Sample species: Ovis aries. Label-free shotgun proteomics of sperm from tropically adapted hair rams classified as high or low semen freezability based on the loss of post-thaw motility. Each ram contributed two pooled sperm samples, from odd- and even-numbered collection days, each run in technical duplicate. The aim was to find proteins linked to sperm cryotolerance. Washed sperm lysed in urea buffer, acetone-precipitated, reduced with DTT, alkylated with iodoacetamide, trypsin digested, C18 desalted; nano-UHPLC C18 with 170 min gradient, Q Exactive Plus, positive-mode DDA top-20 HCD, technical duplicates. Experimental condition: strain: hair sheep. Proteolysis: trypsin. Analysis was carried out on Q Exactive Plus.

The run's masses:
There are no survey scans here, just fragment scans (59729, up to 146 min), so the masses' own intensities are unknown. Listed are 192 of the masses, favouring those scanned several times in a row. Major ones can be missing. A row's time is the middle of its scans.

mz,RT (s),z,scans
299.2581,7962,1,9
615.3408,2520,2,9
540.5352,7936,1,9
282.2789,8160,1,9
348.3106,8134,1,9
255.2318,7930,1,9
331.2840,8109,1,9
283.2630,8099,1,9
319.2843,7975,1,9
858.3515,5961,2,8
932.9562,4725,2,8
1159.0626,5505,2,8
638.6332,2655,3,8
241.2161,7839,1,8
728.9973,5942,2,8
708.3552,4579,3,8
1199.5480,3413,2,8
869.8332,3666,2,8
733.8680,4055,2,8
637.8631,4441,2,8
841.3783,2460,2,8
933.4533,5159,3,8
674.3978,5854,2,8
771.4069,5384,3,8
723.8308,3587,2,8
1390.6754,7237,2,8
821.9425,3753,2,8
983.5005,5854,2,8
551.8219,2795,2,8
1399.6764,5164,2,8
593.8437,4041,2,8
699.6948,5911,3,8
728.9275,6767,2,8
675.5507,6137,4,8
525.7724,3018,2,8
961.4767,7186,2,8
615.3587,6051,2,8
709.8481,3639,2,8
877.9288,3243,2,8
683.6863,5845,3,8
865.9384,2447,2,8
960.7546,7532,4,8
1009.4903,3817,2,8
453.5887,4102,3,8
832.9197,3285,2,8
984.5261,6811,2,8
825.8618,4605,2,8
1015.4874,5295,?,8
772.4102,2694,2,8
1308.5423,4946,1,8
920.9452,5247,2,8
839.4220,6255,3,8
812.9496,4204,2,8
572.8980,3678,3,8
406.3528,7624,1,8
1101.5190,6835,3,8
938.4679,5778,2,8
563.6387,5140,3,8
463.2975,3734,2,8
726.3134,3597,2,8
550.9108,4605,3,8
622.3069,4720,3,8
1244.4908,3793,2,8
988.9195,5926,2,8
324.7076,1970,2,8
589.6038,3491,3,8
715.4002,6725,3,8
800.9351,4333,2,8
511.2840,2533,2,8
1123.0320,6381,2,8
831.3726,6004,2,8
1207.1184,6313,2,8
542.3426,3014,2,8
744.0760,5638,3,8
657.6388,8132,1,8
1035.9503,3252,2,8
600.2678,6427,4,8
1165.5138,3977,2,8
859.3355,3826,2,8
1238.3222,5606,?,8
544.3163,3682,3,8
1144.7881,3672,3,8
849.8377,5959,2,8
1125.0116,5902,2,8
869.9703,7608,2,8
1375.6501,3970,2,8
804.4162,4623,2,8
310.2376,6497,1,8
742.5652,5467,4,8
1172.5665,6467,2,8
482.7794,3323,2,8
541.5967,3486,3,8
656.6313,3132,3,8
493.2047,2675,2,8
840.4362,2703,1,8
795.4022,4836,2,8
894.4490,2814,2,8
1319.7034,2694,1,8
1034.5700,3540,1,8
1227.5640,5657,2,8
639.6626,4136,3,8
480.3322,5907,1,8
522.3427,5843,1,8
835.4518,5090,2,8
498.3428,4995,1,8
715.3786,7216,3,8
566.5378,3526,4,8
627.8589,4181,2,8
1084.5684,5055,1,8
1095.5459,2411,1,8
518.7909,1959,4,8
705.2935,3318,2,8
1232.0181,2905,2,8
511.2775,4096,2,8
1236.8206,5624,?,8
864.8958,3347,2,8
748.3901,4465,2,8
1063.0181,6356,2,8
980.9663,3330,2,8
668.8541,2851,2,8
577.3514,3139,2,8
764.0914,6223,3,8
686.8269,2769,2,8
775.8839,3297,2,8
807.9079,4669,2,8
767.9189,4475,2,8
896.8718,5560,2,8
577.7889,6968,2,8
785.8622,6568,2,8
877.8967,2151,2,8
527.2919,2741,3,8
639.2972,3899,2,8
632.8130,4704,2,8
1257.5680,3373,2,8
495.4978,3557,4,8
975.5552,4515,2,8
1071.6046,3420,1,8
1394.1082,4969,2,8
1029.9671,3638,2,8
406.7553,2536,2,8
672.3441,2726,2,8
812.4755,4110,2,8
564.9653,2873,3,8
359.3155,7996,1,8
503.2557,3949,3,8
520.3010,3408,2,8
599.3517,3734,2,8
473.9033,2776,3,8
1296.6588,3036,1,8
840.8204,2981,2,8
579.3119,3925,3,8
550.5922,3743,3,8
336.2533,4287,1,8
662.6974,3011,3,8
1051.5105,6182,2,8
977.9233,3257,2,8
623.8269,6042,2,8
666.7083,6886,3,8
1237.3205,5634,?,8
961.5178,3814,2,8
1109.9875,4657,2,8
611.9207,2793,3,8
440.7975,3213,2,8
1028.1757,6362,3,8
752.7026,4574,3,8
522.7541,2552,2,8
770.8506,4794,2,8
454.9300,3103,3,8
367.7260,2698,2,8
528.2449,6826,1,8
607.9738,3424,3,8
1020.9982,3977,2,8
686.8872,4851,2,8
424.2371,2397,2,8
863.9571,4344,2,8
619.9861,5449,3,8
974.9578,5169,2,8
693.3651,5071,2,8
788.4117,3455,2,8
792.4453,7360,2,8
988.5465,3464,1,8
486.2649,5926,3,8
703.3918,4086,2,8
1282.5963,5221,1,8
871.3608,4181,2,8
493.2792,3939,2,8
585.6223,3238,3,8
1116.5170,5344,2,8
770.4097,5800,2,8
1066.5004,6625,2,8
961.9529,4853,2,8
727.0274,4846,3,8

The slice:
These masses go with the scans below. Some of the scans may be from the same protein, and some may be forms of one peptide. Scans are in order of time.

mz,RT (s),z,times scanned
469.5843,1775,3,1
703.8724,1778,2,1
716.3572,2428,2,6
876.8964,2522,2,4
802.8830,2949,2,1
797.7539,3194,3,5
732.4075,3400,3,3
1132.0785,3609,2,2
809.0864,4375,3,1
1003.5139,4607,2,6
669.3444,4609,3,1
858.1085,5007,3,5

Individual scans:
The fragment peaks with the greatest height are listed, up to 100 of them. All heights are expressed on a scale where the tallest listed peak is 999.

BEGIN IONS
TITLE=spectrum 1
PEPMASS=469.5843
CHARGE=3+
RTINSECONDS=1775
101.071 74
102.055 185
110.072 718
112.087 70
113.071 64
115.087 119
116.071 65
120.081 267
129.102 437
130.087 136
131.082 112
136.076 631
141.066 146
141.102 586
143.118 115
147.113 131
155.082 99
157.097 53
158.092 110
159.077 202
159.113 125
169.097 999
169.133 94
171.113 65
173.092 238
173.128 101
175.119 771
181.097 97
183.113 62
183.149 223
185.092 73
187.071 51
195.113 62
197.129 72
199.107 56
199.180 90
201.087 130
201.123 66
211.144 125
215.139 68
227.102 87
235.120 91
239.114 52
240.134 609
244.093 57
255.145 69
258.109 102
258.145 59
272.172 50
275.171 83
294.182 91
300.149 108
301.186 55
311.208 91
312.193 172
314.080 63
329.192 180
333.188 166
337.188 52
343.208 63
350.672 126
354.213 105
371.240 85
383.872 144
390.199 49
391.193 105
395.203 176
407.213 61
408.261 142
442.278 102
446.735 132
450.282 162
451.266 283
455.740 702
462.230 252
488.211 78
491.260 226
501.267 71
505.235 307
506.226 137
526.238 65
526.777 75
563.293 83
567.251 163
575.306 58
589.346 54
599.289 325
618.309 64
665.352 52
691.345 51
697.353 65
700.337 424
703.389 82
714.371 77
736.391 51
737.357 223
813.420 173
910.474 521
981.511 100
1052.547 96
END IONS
Match: ASVPAAPLTHESAR - 0.99
Fragment matches:
102.055	Imm-E
110.072	Imm-H
112.087	Imm-R-NH3
131.082	a2
141.066	b2-H2O
158.092	y1-NH3
159.077	b2
175.119	y1
240.134	b3-H2O
258.145	b3
294.182	PLT-H2O internal
300.149	y5++
312.193	PLT internal
333.188	y3
337.188	b4-H2O
350.672	y6++
383.872	y11+++
407.213	y7++
446.735	y8-H2O++
455.740	y8++
462.230	y4
491.260	y9++
526.777	y10++
575.306	y11++
599.289	y5
700.337	y6
813.420	y7
910.474	y8
981.511	y9
1052.547	y10

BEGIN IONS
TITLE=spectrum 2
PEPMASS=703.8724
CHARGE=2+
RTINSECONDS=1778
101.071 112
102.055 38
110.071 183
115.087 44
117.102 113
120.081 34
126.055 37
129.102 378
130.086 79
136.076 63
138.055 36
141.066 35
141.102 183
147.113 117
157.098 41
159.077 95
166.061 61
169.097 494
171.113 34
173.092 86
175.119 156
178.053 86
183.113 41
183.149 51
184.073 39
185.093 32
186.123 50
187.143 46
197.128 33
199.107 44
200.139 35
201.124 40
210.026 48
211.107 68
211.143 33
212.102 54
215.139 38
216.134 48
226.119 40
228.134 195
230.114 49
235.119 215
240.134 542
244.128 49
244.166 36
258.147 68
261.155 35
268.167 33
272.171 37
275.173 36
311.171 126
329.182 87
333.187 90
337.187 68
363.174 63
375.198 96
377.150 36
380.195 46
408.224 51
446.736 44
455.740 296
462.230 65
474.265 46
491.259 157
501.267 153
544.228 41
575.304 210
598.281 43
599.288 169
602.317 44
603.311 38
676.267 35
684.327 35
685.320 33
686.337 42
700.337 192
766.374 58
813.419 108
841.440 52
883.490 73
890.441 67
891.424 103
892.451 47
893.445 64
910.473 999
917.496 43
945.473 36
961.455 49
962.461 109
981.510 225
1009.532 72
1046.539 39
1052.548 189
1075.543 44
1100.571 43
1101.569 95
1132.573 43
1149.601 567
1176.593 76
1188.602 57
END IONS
The same neutral mass as scan 1, in a different charge state and at about the same time. Recurring here: that scan's y6, y7, y8, y8++, y9, y9++, y10 and y11++.
Match: ASVPAAPLTHESAR - 0.99
Fragment matches:
102.055	Imm-E
110.071	Imm-H
141.066	b2-H2O
141.102	PA-CO internal
159.077	b2
169.097	PA internal
175.119	y1
183.149	PL-CO internal
187.143	LT-CO internal
197.128	VP internal
211.143	PL internal
215.139	LT internal
240.134	b3-H2O
258.147	b3
268.167	VPA internal
333.187	y3
337.187	b4-H2O
408.224	b5-H2O
446.736	y8-H2O++
455.740	y8++
462.230	y4
491.259	y9++
575.304	y11++
599.288	y5
700.337	y6
813.419	y7
893.445	y8-NH3
910.473	y8
981.510	y9
1052.548	y10
1132.573	y11-NH3
1149.601	y11
Probably mixed in: PHQYPALTPEQK, charge 2, m/z 704.86; its peaks: y1 147.113, b2 235.119, y2 275.173, b3 363.174, y4 501.267, y5 602.317, y8 883.490

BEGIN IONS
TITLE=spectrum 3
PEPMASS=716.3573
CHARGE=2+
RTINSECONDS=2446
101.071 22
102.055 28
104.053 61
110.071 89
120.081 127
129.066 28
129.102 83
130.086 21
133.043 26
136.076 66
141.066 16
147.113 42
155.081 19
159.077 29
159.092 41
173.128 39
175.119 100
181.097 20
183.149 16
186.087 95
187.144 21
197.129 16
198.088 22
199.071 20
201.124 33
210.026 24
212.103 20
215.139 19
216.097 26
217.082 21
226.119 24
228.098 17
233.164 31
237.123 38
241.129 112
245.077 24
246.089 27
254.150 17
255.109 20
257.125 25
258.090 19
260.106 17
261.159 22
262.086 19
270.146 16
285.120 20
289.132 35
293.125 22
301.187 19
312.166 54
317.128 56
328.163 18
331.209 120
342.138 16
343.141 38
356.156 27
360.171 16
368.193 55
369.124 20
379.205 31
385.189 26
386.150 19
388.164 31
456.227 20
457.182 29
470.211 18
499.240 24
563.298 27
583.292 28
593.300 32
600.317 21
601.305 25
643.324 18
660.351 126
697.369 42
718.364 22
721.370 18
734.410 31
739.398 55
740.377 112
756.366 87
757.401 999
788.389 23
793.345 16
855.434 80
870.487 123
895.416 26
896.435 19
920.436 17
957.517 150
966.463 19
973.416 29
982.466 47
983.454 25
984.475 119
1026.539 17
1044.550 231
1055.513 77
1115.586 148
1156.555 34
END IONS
Match: AGGMASSLPPGSMIR - 0.99
Fragment matches:
101.071	a2
104.053	Imm-M
129.066	b2
141.066	AS-H2O internal
155.081	PG internal
159.077	AS internal
173.128	SL-CO internal
175.119	y1
186.087	b3
201.124	SL internal
246.089	GGM internal
260.106	GMA internal
289.132	a4
317.128	b4
360.171	a5
379.205	y7++
388.164	b5
457.182	b6-H2O
563.298	y5
583.292	PPGSMI internal
643.324	y6-NH3
660.351	y6
739.398	y7-H2O
740.377	y7-NH3
757.401	y7
870.487	y8
957.517	y9
1026.539	y10-H2O
1044.550	y10
1115.586	y11

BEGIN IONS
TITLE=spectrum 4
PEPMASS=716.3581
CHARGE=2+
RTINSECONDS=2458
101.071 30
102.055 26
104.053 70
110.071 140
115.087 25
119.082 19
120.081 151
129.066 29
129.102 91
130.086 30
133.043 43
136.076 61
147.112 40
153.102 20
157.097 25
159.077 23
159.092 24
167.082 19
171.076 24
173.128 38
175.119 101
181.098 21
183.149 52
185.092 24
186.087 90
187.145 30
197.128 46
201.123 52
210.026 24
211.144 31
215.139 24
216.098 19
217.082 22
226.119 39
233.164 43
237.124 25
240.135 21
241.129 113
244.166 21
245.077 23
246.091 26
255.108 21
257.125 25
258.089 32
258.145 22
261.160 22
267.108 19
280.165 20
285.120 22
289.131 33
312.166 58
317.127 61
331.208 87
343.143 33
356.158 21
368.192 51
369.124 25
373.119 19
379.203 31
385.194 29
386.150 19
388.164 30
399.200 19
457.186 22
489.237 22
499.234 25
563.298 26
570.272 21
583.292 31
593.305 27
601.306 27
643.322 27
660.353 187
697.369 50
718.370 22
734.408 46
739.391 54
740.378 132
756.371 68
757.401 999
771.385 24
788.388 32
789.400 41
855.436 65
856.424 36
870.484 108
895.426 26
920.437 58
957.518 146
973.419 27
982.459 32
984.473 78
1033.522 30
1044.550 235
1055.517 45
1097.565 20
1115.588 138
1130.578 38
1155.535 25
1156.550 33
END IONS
Same precursor as scan 3 and at about the same time. The peaks in common include that scan's y5, y6, y7, y7++, y8, y9, y10 and y11.
Match: AGGMASSLPPGSMIR - 0.99
Fragment matches:
101.071	a2
104.053	Imm-M
129.066	b2
159.077	AS internal
173.128	SL-CO internal
175.119	y1
183.149	LP-CO internal
186.087	b3
201.123	SL internal
211.144	LP internal
246.091	GGM internal
289.131	a4
317.127	b4
379.203	y7++
388.164	b5
457.186	b6-H2O
563.298	y5
583.292	PPGSMI internal
643.322	y6-NH3
660.353	y6
739.391	y7-H2O
740.378	y7-NH3
757.401	y7
870.484	y8
957.518	y9
1044.550	y10
1115.588	y11
Probably mixed in: ITSPLMEPSSIEK, charge 2, m/z 716.37; its peaks: y1 147.112, b2 215.139, y7 789.400, y8 920.437, y9 1033.522, y10 1130.578

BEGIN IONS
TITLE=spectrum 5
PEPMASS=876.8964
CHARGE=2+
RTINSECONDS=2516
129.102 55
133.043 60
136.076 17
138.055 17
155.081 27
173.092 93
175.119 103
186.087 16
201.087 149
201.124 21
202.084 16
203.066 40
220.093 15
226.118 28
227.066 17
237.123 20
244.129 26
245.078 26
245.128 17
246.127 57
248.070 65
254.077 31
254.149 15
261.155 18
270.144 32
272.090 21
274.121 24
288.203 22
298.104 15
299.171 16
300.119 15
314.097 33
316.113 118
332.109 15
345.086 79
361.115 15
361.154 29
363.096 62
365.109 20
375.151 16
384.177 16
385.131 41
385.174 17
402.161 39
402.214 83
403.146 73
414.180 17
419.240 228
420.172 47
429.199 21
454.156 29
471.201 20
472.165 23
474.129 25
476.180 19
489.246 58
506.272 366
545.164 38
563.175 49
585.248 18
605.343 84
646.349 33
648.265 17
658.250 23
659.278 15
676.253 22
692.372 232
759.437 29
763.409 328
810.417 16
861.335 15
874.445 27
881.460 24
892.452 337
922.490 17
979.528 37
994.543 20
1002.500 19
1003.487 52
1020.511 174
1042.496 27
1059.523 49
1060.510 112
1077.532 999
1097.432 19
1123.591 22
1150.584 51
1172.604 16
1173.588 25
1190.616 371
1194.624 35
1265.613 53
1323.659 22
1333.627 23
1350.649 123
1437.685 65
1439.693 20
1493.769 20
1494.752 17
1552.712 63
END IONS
Match: AEDSC[Carbamidomethyl]LGQEASVSPFR - 0.99
Fragment matches:
133.043	Imm-C(cam)
173.092	a2
175.119	y1
186.087	GQ internal
201.087	b2
203.066	DS internal
227.066	ED-H2O internal
245.078	ED internal
245.128	PF internal
246.127	C[Carbamidomethyl]L-CO internal
248.070	SC[Carbamidomethyl] internal
274.121	C[Carbamidomethyl]L internal
298.104	b3-H2O
299.171	LGQ internal
314.097	EDS-H2O internal
316.113	b3
332.109	EDS internal
345.086	DSC[Carbamidomethyl]-H2O internal
361.154	SC[Carbamidomethyl]L internal
363.096	DSC[Carbamidomethyl] internal
375.151	a4
385.131	b4-H2O
402.214	y3-NH3
403.146	b4
419.240	y3
476.180	DSC[Carbamidomethyl]L internal
489.246	y4-NH3
506.272	y4
545.164	b5-H2O
563.175	b5
605.343	y5
658.250	b6-H2O
692.372	y6
763.409	y7
861.335	b8
874.445	y8-H2O
892.452	y8
1002.500	y9-H2O
1003.487	y9-NH3
1020.511	y9
1059.523	y10-H2O
1060.510	y10-NH3
1077.532	y10
1172.604	y11-H2O
1173.588	y11-NH3
1190.616	y11
1333.627	y12-NH3
1350.649	y12
1437.685	y13
1552.712	y14

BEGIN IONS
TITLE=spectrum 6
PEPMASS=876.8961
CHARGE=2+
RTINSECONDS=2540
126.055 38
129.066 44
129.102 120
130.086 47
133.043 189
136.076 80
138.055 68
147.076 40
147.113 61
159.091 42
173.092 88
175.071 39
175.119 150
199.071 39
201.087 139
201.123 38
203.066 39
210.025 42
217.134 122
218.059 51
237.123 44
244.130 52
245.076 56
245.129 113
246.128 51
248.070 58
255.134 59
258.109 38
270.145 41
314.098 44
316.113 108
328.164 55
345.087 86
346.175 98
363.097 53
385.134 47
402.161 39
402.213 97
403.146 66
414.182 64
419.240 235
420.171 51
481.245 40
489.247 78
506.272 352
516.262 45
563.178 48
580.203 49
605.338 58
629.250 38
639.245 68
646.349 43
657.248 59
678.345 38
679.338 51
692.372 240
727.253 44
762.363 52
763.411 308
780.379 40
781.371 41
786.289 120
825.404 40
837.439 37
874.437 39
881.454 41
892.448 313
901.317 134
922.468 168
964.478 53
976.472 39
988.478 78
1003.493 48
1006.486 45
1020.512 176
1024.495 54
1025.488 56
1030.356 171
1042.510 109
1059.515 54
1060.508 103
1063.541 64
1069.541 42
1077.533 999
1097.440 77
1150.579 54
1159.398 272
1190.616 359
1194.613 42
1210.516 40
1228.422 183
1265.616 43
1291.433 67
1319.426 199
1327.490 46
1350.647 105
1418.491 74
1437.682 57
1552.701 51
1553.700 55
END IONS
Same precursor as scan 5 and at about the same time. The peaks in common include that scan's y7, y8, y9, y10, y11, y12, y13 and y14.
Match: AEDSC[Carbamidomethyl]LGQEASVSPFR - 0.99
Fragment matches:
133.043	Imm-C(cam)
173.092	a2
175.071	DS-CO internal
175.119	y1
201.087	b2
203.066	DS internal
217.134	PF-CO internal
245.076	ED internal
245.129	PF internal
248.070	SC[Carbamidomethyl] internal
258.109	QE internal
316.113	b3
345.087	DSC[Carbamidomethyl]-H2O internal
363.097	DSC[Carbamidomethyl] internal
385.134	b4-H2O
402.213	y3-NH3
403.146	b4
419.240	y3
489.247	y4-NH3
506.272	y4
563.178	b5
605.338	y5
692.372	y6
763.411	y7
874.437	y8-H2O
892.448	y8
1003.493	y9-NH3
1020.512	y9
1059.515	y10-H2O
1060.508	y10-NH3
1077.533	y10
1190.616	y11
1350.647	y12
1437.682	y13
1552.701	y14
1553.700	y14 13C

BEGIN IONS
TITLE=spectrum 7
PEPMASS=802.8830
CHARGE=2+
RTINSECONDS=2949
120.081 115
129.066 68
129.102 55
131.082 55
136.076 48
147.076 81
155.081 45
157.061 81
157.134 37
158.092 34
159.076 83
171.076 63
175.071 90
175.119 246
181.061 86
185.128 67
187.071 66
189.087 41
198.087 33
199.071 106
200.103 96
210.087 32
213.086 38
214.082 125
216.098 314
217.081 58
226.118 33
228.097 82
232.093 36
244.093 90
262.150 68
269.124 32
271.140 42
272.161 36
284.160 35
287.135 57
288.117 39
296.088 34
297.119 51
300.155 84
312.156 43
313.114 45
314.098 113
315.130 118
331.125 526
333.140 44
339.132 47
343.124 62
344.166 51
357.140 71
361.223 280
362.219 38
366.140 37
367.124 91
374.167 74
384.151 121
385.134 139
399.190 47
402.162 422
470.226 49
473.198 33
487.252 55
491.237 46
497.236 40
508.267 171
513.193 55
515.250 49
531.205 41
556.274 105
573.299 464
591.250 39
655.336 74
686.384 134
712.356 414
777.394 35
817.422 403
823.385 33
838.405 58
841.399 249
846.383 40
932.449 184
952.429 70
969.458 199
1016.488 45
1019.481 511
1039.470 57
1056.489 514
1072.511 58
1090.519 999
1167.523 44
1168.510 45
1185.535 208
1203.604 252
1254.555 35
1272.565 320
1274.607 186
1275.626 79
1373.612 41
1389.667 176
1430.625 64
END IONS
Match: SQDAIASDMLPDVSR - 0.99
Fragment matches:
131.082	AS-CO internal
157.134	AI-CO internal
158.092	y1-NH3
159.076	AS internal
175.119	y1
185.128	AI internal
187.071	DA internal
198.087	b2-H2O
199.071	b2-NH3
213.086	PD internal
216.098	b2
244.093	QD internal
262.150	y2
272.161	IAS internal
300.155	DAI internal
312.156	PDV internal
313.114	b3-H2O
314.098	b3-NH3
315.130	QDA internal
331.125	b3
361.223	y3
374.167	a4
384.151	b4-H2O
385.134	b4-NH3
399.190	PDVS internal
402.162	b4
487.252	a5
497.236	b5-H2O
515.250	b5
556.274	y5-NH3
573.299	y5
686.384	y6
817.422	y7
932.449	y8
1019.481	y9
1072.511	y10-H2O
1090.519	y10
1203.604	y11
1389.667	y13
Probably mixed in: SSGTSESQEGFFWR, charge 2, m/z 802.85; its peaks: b2 175.071, b3 232.093, b4 333.140, y3 508.267, y4 655.336, y5 712.356, y6 841.399, y7 969.458, y8 1056.489, y9 1185.535, y10 1272.565, y11 1373.612, y12 1430.625

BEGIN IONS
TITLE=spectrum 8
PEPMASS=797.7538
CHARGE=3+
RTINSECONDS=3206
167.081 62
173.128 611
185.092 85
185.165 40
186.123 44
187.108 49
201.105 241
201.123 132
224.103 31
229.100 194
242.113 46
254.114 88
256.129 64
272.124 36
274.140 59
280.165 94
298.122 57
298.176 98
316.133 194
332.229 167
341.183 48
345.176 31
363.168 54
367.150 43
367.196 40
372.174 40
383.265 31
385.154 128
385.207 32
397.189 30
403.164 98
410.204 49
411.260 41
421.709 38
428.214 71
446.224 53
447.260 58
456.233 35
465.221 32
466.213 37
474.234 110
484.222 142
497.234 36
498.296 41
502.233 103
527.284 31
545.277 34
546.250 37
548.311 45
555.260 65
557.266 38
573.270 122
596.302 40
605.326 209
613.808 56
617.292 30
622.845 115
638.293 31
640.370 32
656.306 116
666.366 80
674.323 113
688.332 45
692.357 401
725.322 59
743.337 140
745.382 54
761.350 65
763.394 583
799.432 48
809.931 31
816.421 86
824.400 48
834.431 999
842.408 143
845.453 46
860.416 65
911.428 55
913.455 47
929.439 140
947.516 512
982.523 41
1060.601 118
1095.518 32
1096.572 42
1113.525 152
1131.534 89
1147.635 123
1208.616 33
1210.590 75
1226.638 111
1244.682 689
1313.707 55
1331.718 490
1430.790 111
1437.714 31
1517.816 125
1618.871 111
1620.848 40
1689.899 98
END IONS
Match: TVPMSSVATSVSPSLIAASGTDGKK - 0.98
Fragment matches:
167.081	SP-H2O internal
173.128	a2
185.092	SP internal
186.123	GK internal
187.108	SV internal
201.105	PM-CO internal
201.123	b2
229.100	PM internal
254.114	SPS-H2O internal
256.129	SSV-H2O internal
272.124	SPS internal
274.140	SSV internal
280.165	b3-H2O
298.122	PMS-H2O internal
298.176	b3
316.133	PMS internal
332.229	y3
345.176	SSVA internal
385.207	SPSL internal
403.164	PMSS internal
411.260	PSLI internal
447.260	y4
502.233	PMSSV internal
573.270	PMSSVA internal
605.326	y6
622.845	y13++
666.366	y14++
692.357	y7
745.382	y8-H2O
763.394	y8
809.931	y17++
816.421	y9-H2O
834.431	y9
845.453	y18++
947.516	y10
1060.601	y11
1147.635	y12
1244.682	y13
1313.707	y14-H2O
1331.718	y14
1430.790	y15
1517.816	y16
1618.871	y17
1689.899	y18

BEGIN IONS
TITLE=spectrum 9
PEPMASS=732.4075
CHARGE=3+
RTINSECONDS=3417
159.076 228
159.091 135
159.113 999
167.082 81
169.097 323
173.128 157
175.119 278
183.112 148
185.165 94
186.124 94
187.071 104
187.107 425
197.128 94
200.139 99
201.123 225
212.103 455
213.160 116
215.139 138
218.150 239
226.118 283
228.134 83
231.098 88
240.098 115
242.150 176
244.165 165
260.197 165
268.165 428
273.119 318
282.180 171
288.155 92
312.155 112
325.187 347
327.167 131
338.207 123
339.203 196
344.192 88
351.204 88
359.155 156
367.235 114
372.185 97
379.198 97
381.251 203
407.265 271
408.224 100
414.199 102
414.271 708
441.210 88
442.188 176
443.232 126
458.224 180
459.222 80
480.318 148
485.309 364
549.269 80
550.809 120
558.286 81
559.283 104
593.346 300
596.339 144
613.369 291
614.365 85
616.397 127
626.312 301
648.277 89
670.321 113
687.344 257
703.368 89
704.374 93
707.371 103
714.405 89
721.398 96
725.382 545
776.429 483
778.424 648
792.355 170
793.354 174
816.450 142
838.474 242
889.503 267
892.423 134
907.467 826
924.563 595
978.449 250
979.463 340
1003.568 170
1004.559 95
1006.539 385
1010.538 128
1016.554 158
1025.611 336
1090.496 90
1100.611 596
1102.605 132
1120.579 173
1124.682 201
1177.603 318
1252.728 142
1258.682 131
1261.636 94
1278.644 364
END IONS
Match: VTEQPAVIVSAPNLYQAPVAK - 0.99
Fragment matches:
159.113	y3++
173.128	a2
183.112	b2-H2O
200.139	y2-H2O
201.123	b2
218.150	y2
268.165	PAV internal
312.155	b3-H2O
325.187	PNL internal
339.203	APVA internal
359.155	TEQ internal
381.251	PAVI internal
414.271	y4
458.224	b4
480.318	PAVIV internal
485.309	y5
550.809	y10++
596.339	y6-NH3
613.369	y6
626.312	b6
687.344	PNLYQA internal
707.371	b7-H2O
725.382	b7
776.429	y7
838.474	b8
1003.568	y9
1100.611	y10
1258.682	y12

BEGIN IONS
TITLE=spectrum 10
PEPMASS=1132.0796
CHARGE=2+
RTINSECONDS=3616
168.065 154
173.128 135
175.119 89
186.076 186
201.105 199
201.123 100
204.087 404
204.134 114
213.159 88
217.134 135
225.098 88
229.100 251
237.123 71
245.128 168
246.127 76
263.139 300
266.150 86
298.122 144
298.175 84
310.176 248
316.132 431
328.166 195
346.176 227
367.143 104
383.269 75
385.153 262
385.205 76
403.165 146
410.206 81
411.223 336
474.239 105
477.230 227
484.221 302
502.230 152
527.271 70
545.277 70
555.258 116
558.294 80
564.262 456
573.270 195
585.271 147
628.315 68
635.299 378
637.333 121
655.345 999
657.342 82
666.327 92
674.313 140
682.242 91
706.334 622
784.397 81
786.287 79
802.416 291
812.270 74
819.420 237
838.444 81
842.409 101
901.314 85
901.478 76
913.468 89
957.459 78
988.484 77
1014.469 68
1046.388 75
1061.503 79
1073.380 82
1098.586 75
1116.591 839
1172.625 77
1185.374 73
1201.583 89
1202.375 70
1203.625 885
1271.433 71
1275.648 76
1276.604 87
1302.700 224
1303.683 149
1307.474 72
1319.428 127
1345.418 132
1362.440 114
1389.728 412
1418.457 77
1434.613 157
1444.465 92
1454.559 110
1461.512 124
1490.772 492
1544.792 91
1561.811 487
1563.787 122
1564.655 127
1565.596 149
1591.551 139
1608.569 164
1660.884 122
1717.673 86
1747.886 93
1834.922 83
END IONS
Relative to scan 8, the neutral mass is about 128.09 Da lighter. The peaks in common include that scan's b2 and b3. Moved by the same mass: scan 8's y3 to 204.134 (y2 here), y6 to 477.230 (y5 here), y7 to 564.262 (y6 here), y8 to 635.299 (y7 here), y9 to 706.334 (y8 here).
Match: TVPMSSVATSVSPSLIAASGTDGK - 0.99
Fragment matches:
173.128	a2
201.123	b2
204.134	y2
298.122	PMS-H2O internal
298.175	b3
316.132	PMS internal
403.165	PMSS internal
477.230	y5
502.230	PMSSV internal
564.262	y6
573.270	PMSSVA internal
585.271	b6-H2O
635.299	y7
706.334	y8
819.420	y9
1098.586	y12-H2O
1116.591	y12
1203.625	y13
1302.700	y14
1389.728	y15
1490.772	y16
1544.792	y17-NH3
1561.811	y17
1660.884	y18
1747.886	y19
1834.922	y20

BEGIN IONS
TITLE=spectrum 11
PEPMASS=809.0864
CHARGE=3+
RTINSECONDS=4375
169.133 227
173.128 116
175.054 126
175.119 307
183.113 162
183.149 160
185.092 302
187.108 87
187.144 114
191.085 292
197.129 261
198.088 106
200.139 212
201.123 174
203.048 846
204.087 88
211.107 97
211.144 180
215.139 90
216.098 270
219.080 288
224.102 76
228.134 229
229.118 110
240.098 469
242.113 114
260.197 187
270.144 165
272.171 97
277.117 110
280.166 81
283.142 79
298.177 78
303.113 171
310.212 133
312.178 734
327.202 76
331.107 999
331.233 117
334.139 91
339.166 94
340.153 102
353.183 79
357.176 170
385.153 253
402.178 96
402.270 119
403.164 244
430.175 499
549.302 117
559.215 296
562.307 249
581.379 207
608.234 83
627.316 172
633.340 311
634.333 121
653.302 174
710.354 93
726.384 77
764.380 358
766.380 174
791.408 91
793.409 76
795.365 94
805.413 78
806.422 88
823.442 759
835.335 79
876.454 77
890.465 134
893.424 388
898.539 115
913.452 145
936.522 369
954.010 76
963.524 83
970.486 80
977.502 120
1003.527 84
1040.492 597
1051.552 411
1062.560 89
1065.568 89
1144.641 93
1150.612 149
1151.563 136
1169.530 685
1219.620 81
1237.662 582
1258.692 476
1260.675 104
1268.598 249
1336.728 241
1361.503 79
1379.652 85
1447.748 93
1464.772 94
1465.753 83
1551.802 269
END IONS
Match: SMTTVGPSISQVSVDLPVSLDHR - 0.99
Fragment matches:
175.119	y1
191.085	a2
219.080	b2
224.102	GPS-H2O internal
242.113	GPS internal
280.166	PSI-H2O internal
298.177	PSI internal
310.212	LPV internal
312.178	y2
334.139	MTT internal
403.164	b4-H2O
627.316	y5
726.384	y6
806.422	y7-NH3
823.442	y7
876.454	y16++
936.522	y8
1051.552	y9
1150.612	y10
1219.620	y11-H2O
1237.662	y11
1336.728	y12
1447.748	y13-NH3
1464.772	y13
1551.802	y14

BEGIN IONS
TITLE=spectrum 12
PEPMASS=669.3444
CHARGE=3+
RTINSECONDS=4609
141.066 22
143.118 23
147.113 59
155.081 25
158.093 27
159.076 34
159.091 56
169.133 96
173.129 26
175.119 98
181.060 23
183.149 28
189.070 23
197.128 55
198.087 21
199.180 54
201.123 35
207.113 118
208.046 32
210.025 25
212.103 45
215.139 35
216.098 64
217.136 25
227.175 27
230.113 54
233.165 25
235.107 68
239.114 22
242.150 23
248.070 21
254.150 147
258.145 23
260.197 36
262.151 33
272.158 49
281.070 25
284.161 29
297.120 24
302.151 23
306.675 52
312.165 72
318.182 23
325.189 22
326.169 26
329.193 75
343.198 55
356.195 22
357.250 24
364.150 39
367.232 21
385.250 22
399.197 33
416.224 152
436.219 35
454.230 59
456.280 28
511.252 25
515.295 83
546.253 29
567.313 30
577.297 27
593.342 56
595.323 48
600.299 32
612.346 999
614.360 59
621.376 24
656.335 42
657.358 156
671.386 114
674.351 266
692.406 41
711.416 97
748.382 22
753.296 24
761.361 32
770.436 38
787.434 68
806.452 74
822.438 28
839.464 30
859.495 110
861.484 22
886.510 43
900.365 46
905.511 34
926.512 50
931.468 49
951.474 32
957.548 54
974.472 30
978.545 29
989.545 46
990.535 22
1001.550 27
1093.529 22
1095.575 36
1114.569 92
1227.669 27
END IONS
Match: GTLATGMFLGMSQVPVSPGR - 0.99
Fragment matches:
141.066	b2-H2O
155.081	PG internal
158.093	y1-NH3
159.076	b2
169.133	VP-CO internal
175.119	y1
189.070	GM internal
197.128	VP internal
198.087	SQ-H2O internal
212.103	ATG-H2O internal
215.139	TL internal
216.098	SQ internal
230.113	ATG internal
254.150	b3-H2O
272.158	b3
284.161	PVS internal
302.151	LGM internal
306.675	y6++
312.165	y3-NH3
318.182	FLG internal
325.189	b4-H2O
329.193	y3
343.198	b4
399.197	y4-NH3
416.224	y4
515.295	y5
595.323	y6-NH3
612.346	y6
711.416	y7
761.361	b8-H2O
822.438	y8-NH3
839.464	y8
926.512	y9
931.468	b10-H2O
1114.569	y11

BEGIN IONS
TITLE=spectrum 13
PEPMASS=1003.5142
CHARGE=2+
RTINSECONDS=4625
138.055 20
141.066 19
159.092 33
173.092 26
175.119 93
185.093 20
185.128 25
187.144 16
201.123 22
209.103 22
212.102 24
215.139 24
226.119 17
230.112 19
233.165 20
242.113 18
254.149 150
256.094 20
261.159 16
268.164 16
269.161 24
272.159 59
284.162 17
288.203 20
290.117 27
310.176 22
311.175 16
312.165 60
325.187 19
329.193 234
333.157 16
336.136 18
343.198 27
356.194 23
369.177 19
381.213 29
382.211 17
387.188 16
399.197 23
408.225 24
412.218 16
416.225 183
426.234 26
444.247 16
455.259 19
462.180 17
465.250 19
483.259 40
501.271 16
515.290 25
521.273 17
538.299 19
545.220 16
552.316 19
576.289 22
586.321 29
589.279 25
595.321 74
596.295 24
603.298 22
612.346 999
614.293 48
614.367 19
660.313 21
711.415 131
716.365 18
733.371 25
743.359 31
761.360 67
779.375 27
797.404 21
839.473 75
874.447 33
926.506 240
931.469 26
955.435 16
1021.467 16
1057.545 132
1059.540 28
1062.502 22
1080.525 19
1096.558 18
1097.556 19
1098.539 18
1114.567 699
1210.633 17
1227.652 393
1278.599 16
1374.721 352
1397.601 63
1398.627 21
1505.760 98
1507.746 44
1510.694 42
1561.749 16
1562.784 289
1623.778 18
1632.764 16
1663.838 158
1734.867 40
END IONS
Same neutral mass as scan 12, in a different charge state and at about the same time. The peaks in common include scan 12's y3, y4, y5, y6, y7, y8, y9 and y11.
Match: GTLATGMFLGMSQVPVSPGR - 0.99
Fragment matches:
141.066	b2-H2O
173.092	AT internal
175.119	y1
185.093	SP internal
185.128	LA internal
187.144	TL-CO internal
212.102	ATG-H2O internal
215.139	TL internal
230.112	ATG internal
233.165	FL-CO internal
242.113	SPG internal
254.149	b3-H2O
261.159	FL internal
272.159	b3
284.162	PVS internal
290.117	TGM internal
312.165	y3-NH3
325.187	b4-H2O
329.193	y3
336.136	GMF internal
343.198	b4
381.213	PVSP internal
399.197	y4-NH3
412.218	SQVP internal
416.225	y4
426.234	b5-H2O
444.247	b5
483.259	b6-H2O
501.271	b6
515.290	y5
595.321	y6-NH3
612.346	y6
614.293	b7-H2O
711.415	y7
761.360	b8-H2O
779.375	b8
839.473	y8
874.447	b9-H2O
926.506	y9
931.469	b10-H2O
1057.545	y10
1062.502	b11-H2O
1080.525	b11
1096.558	y11-H2O
1097.556	y11-H2O 13C
1114.567	y11
1210.633	y12-NH3
1227.652	y12
1374.721	y13
1505.760	y14
1562.784	y15
1663.838	y16
1734.867	y17

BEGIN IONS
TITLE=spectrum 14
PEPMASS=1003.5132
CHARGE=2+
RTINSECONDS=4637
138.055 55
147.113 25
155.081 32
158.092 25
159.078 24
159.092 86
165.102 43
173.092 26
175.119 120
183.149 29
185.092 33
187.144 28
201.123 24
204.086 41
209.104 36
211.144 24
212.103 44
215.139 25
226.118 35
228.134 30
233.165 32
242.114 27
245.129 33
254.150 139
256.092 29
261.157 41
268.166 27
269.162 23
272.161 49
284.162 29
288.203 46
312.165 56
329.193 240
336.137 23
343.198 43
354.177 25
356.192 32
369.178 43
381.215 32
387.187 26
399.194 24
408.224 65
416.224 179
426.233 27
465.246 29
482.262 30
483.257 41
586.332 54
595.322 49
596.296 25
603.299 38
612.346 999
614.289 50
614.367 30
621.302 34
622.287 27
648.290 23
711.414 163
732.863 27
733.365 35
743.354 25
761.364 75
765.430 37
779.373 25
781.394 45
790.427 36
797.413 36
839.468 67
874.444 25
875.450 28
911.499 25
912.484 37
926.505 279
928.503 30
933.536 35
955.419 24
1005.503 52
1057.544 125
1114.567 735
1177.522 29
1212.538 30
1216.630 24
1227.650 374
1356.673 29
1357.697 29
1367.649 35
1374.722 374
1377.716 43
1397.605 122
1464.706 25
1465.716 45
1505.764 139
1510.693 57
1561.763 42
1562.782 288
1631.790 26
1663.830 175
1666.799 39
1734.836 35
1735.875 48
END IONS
Same neutral mass as scan 12, in a different charge state and at about the same time. Recurring here: that scan's y1, y3, y4, y6, y7, y8, y9 and y11.
Match: GTLATGMFLGMSQVPVSPGR - 0.99
Fragment matches:
155.081	PG internal
158.092	y1-NH3
159.078	b2
173.092	AT internal
175.119	y1
185.092	SP internal
187.144	TL-CO internal
215.139	TL internal
228.134	QV internal
233.165	FL-CO internal
242.114	SPG internal
254.150	b3-H2O
261.157	FL internal
272.161	b3
284.162	PVS internal
312.165	y3-NH3
329.193	y3
336.137	GMF internal
343.198	b4
381.215	PVSP internal
399.194	y4-NH3
416.224	y4
426.233	b5-H2O
483.257	b6-H2O
595.322	y6-NH3
612.346	y6
711.414	y7
761.364	b8-H2O
779.373	b8
839.468	y8
874.444	b9-H2O
926.505	y9
1057.544	y10
1114.567	y11
1227.650	y12
1357.697	y13-NH3
1374.722	y13
1505.764	y14
1562.782	y15
1663.830	y16

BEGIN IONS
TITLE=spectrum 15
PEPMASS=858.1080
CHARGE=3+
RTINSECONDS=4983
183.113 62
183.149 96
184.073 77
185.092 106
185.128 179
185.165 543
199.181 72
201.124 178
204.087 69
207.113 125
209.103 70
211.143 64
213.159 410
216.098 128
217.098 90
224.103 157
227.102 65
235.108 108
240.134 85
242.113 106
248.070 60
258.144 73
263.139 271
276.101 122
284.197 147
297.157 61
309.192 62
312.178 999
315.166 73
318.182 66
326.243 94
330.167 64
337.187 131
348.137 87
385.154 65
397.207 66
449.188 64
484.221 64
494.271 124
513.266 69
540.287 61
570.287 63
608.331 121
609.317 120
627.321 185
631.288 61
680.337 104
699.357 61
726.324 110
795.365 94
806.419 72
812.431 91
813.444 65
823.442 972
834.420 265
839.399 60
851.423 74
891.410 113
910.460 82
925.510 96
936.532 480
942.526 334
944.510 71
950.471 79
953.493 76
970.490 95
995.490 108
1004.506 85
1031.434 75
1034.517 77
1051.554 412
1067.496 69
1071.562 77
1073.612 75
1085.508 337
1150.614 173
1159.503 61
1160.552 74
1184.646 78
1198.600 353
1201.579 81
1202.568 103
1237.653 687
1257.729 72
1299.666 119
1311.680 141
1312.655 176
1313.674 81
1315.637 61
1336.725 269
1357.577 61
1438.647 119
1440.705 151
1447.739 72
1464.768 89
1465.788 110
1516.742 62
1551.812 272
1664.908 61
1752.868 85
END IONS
Relative to scan 11, the neutral mass is about 147.06 Da heavier. Shared peaks include that scan's y7, y8, y9, y10, y11, y12, y13 and y14.
Match: FSMTTVGPSISQVSVDLPVSLDHR - 0.99
Fragment matches:
207.113	a2
217.098	b2-H2O
224.103	GPS-H2O internal
235.108	b2
240.134	TVG-H2O internal
242.113	GPS internal
258.144	TVG internal
297.157	SQV-H2O internal
312.178	y2
315.166	SQV internal
348.137	b3-H2O
449.188	b4-H2O
513.266	PSISQ internal
540.287	y4
609.317	y5-H2O
627.321	y5
806.419	y7-NH3
823.442	y7
936.532	y8
944.510	y18-H2O++
953.493	y18++
1034.517	y9-NH3
1051.554	y9
1150.614	y10
1237.653	y11
1336.725	y12
1447.739	y13-NH3
1464.768	y13
1551.812	y14
1664.908	y15

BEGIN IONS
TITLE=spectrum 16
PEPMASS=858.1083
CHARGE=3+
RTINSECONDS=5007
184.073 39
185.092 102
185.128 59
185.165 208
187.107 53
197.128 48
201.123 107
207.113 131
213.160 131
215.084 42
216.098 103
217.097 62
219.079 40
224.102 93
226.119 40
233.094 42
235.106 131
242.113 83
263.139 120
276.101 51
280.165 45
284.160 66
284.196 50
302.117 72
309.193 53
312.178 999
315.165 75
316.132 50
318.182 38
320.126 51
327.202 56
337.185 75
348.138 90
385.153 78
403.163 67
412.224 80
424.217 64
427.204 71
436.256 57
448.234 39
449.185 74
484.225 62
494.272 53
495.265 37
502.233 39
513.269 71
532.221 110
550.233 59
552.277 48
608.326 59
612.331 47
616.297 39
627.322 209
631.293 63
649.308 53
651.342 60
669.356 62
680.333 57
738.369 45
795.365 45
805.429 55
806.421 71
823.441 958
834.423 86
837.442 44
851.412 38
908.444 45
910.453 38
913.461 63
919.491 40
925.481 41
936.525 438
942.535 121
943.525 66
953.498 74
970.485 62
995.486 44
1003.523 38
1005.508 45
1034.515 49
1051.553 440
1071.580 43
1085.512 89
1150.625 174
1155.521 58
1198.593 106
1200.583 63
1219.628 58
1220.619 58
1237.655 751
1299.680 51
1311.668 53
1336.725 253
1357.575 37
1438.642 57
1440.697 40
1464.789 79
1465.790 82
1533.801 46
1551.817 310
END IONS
Same precursor as scan 15 and at about the same time. Recurring here: that scan's y8, y9, y10, y11, y12, y13, y14 and y18++.
Match: FSMTTVGPSISQVSVDLPVSLDHR - 0.99
Fragment matches:
185.092	PS internal
187.107	VS internal
197.128	PV internal
201.123	TV internal
207.113	a2
215.084	MT-H2O internal
216.098	SQ internal
217.097	b2-H2O
219.079	SM internal
224.102	GPS-H2O internal
233.094	MT internal
235.106	b2
242.113	GPS internal
284.160	PVS internal
302.117	SMT-H2O internal
312.178	y2
315.165	SQV internal
320.126	SMT internal
348.138	b3-H2O
412.224	y7++
427.204	y3
449.185	b4-H2O
513.269	PSISQ internal
550.233	b5-H2O
612.331	PSISQV internal
627.322	y5
649.308	b6-H2O
805.429	y7-H2O
806.421	y7-NH3
823.441	y7
919.491	y8-NH3
936.525	y8
953.498	y18++
1034.515	y9-NH3
1051.553	y9
1150.625	y10
1219.628	y11-H2O
1220.619	y11-NH3
1237.655	y11
1336.725	y12
1464.789	y13
1465.790	y13 13C
1533.801	y14-H2O
1551.817	y14

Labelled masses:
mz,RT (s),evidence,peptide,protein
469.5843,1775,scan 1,ASVPAAPLTHESAR,IQCN
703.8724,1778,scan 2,ASVPAAPLTHESAR,IQCN
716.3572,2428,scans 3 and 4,AGGMASSLPPGSMIR,IQCN
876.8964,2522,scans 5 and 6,AEDSC[Carbamidomethyl]LGQEASVSPFR,IQCN
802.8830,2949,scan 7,SQDAIASDMLPDVSR,IQCN
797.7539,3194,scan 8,TVPMSSVATSVSPSLIAASGTDGKK,IQCN
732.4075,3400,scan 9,VTEQPAVIVSAPNLYQAPVAK,IQCN
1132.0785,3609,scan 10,TVPMSSVATSVSPSLIAASGTDGK,IQCN
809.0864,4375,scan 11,SMTTVGPSISQVSVDLPVSLDHR,IQCN
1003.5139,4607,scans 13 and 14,GTLATGMFLGMSQVPVSPGR,IQCN
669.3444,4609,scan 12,GTLATGMFLGMSQVPVSPGR,IQCN
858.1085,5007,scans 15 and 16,FSMTTVGPSISQVSVDLPVSLDHR,IQCN

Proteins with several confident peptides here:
- Scans 1, 2, 3, 4, 5, 6, 7, 8, 9, 10, 11, 12, 13, 14, 15 and 16: 10 peptides of Uncharacterized protein (IQCN, A0AC11ESG5). These scans cover residues 2111-2147, 2154-2188, 2214-2227, 2248-2271, 2306-2320 and 2572-2596 of its 3692 residues.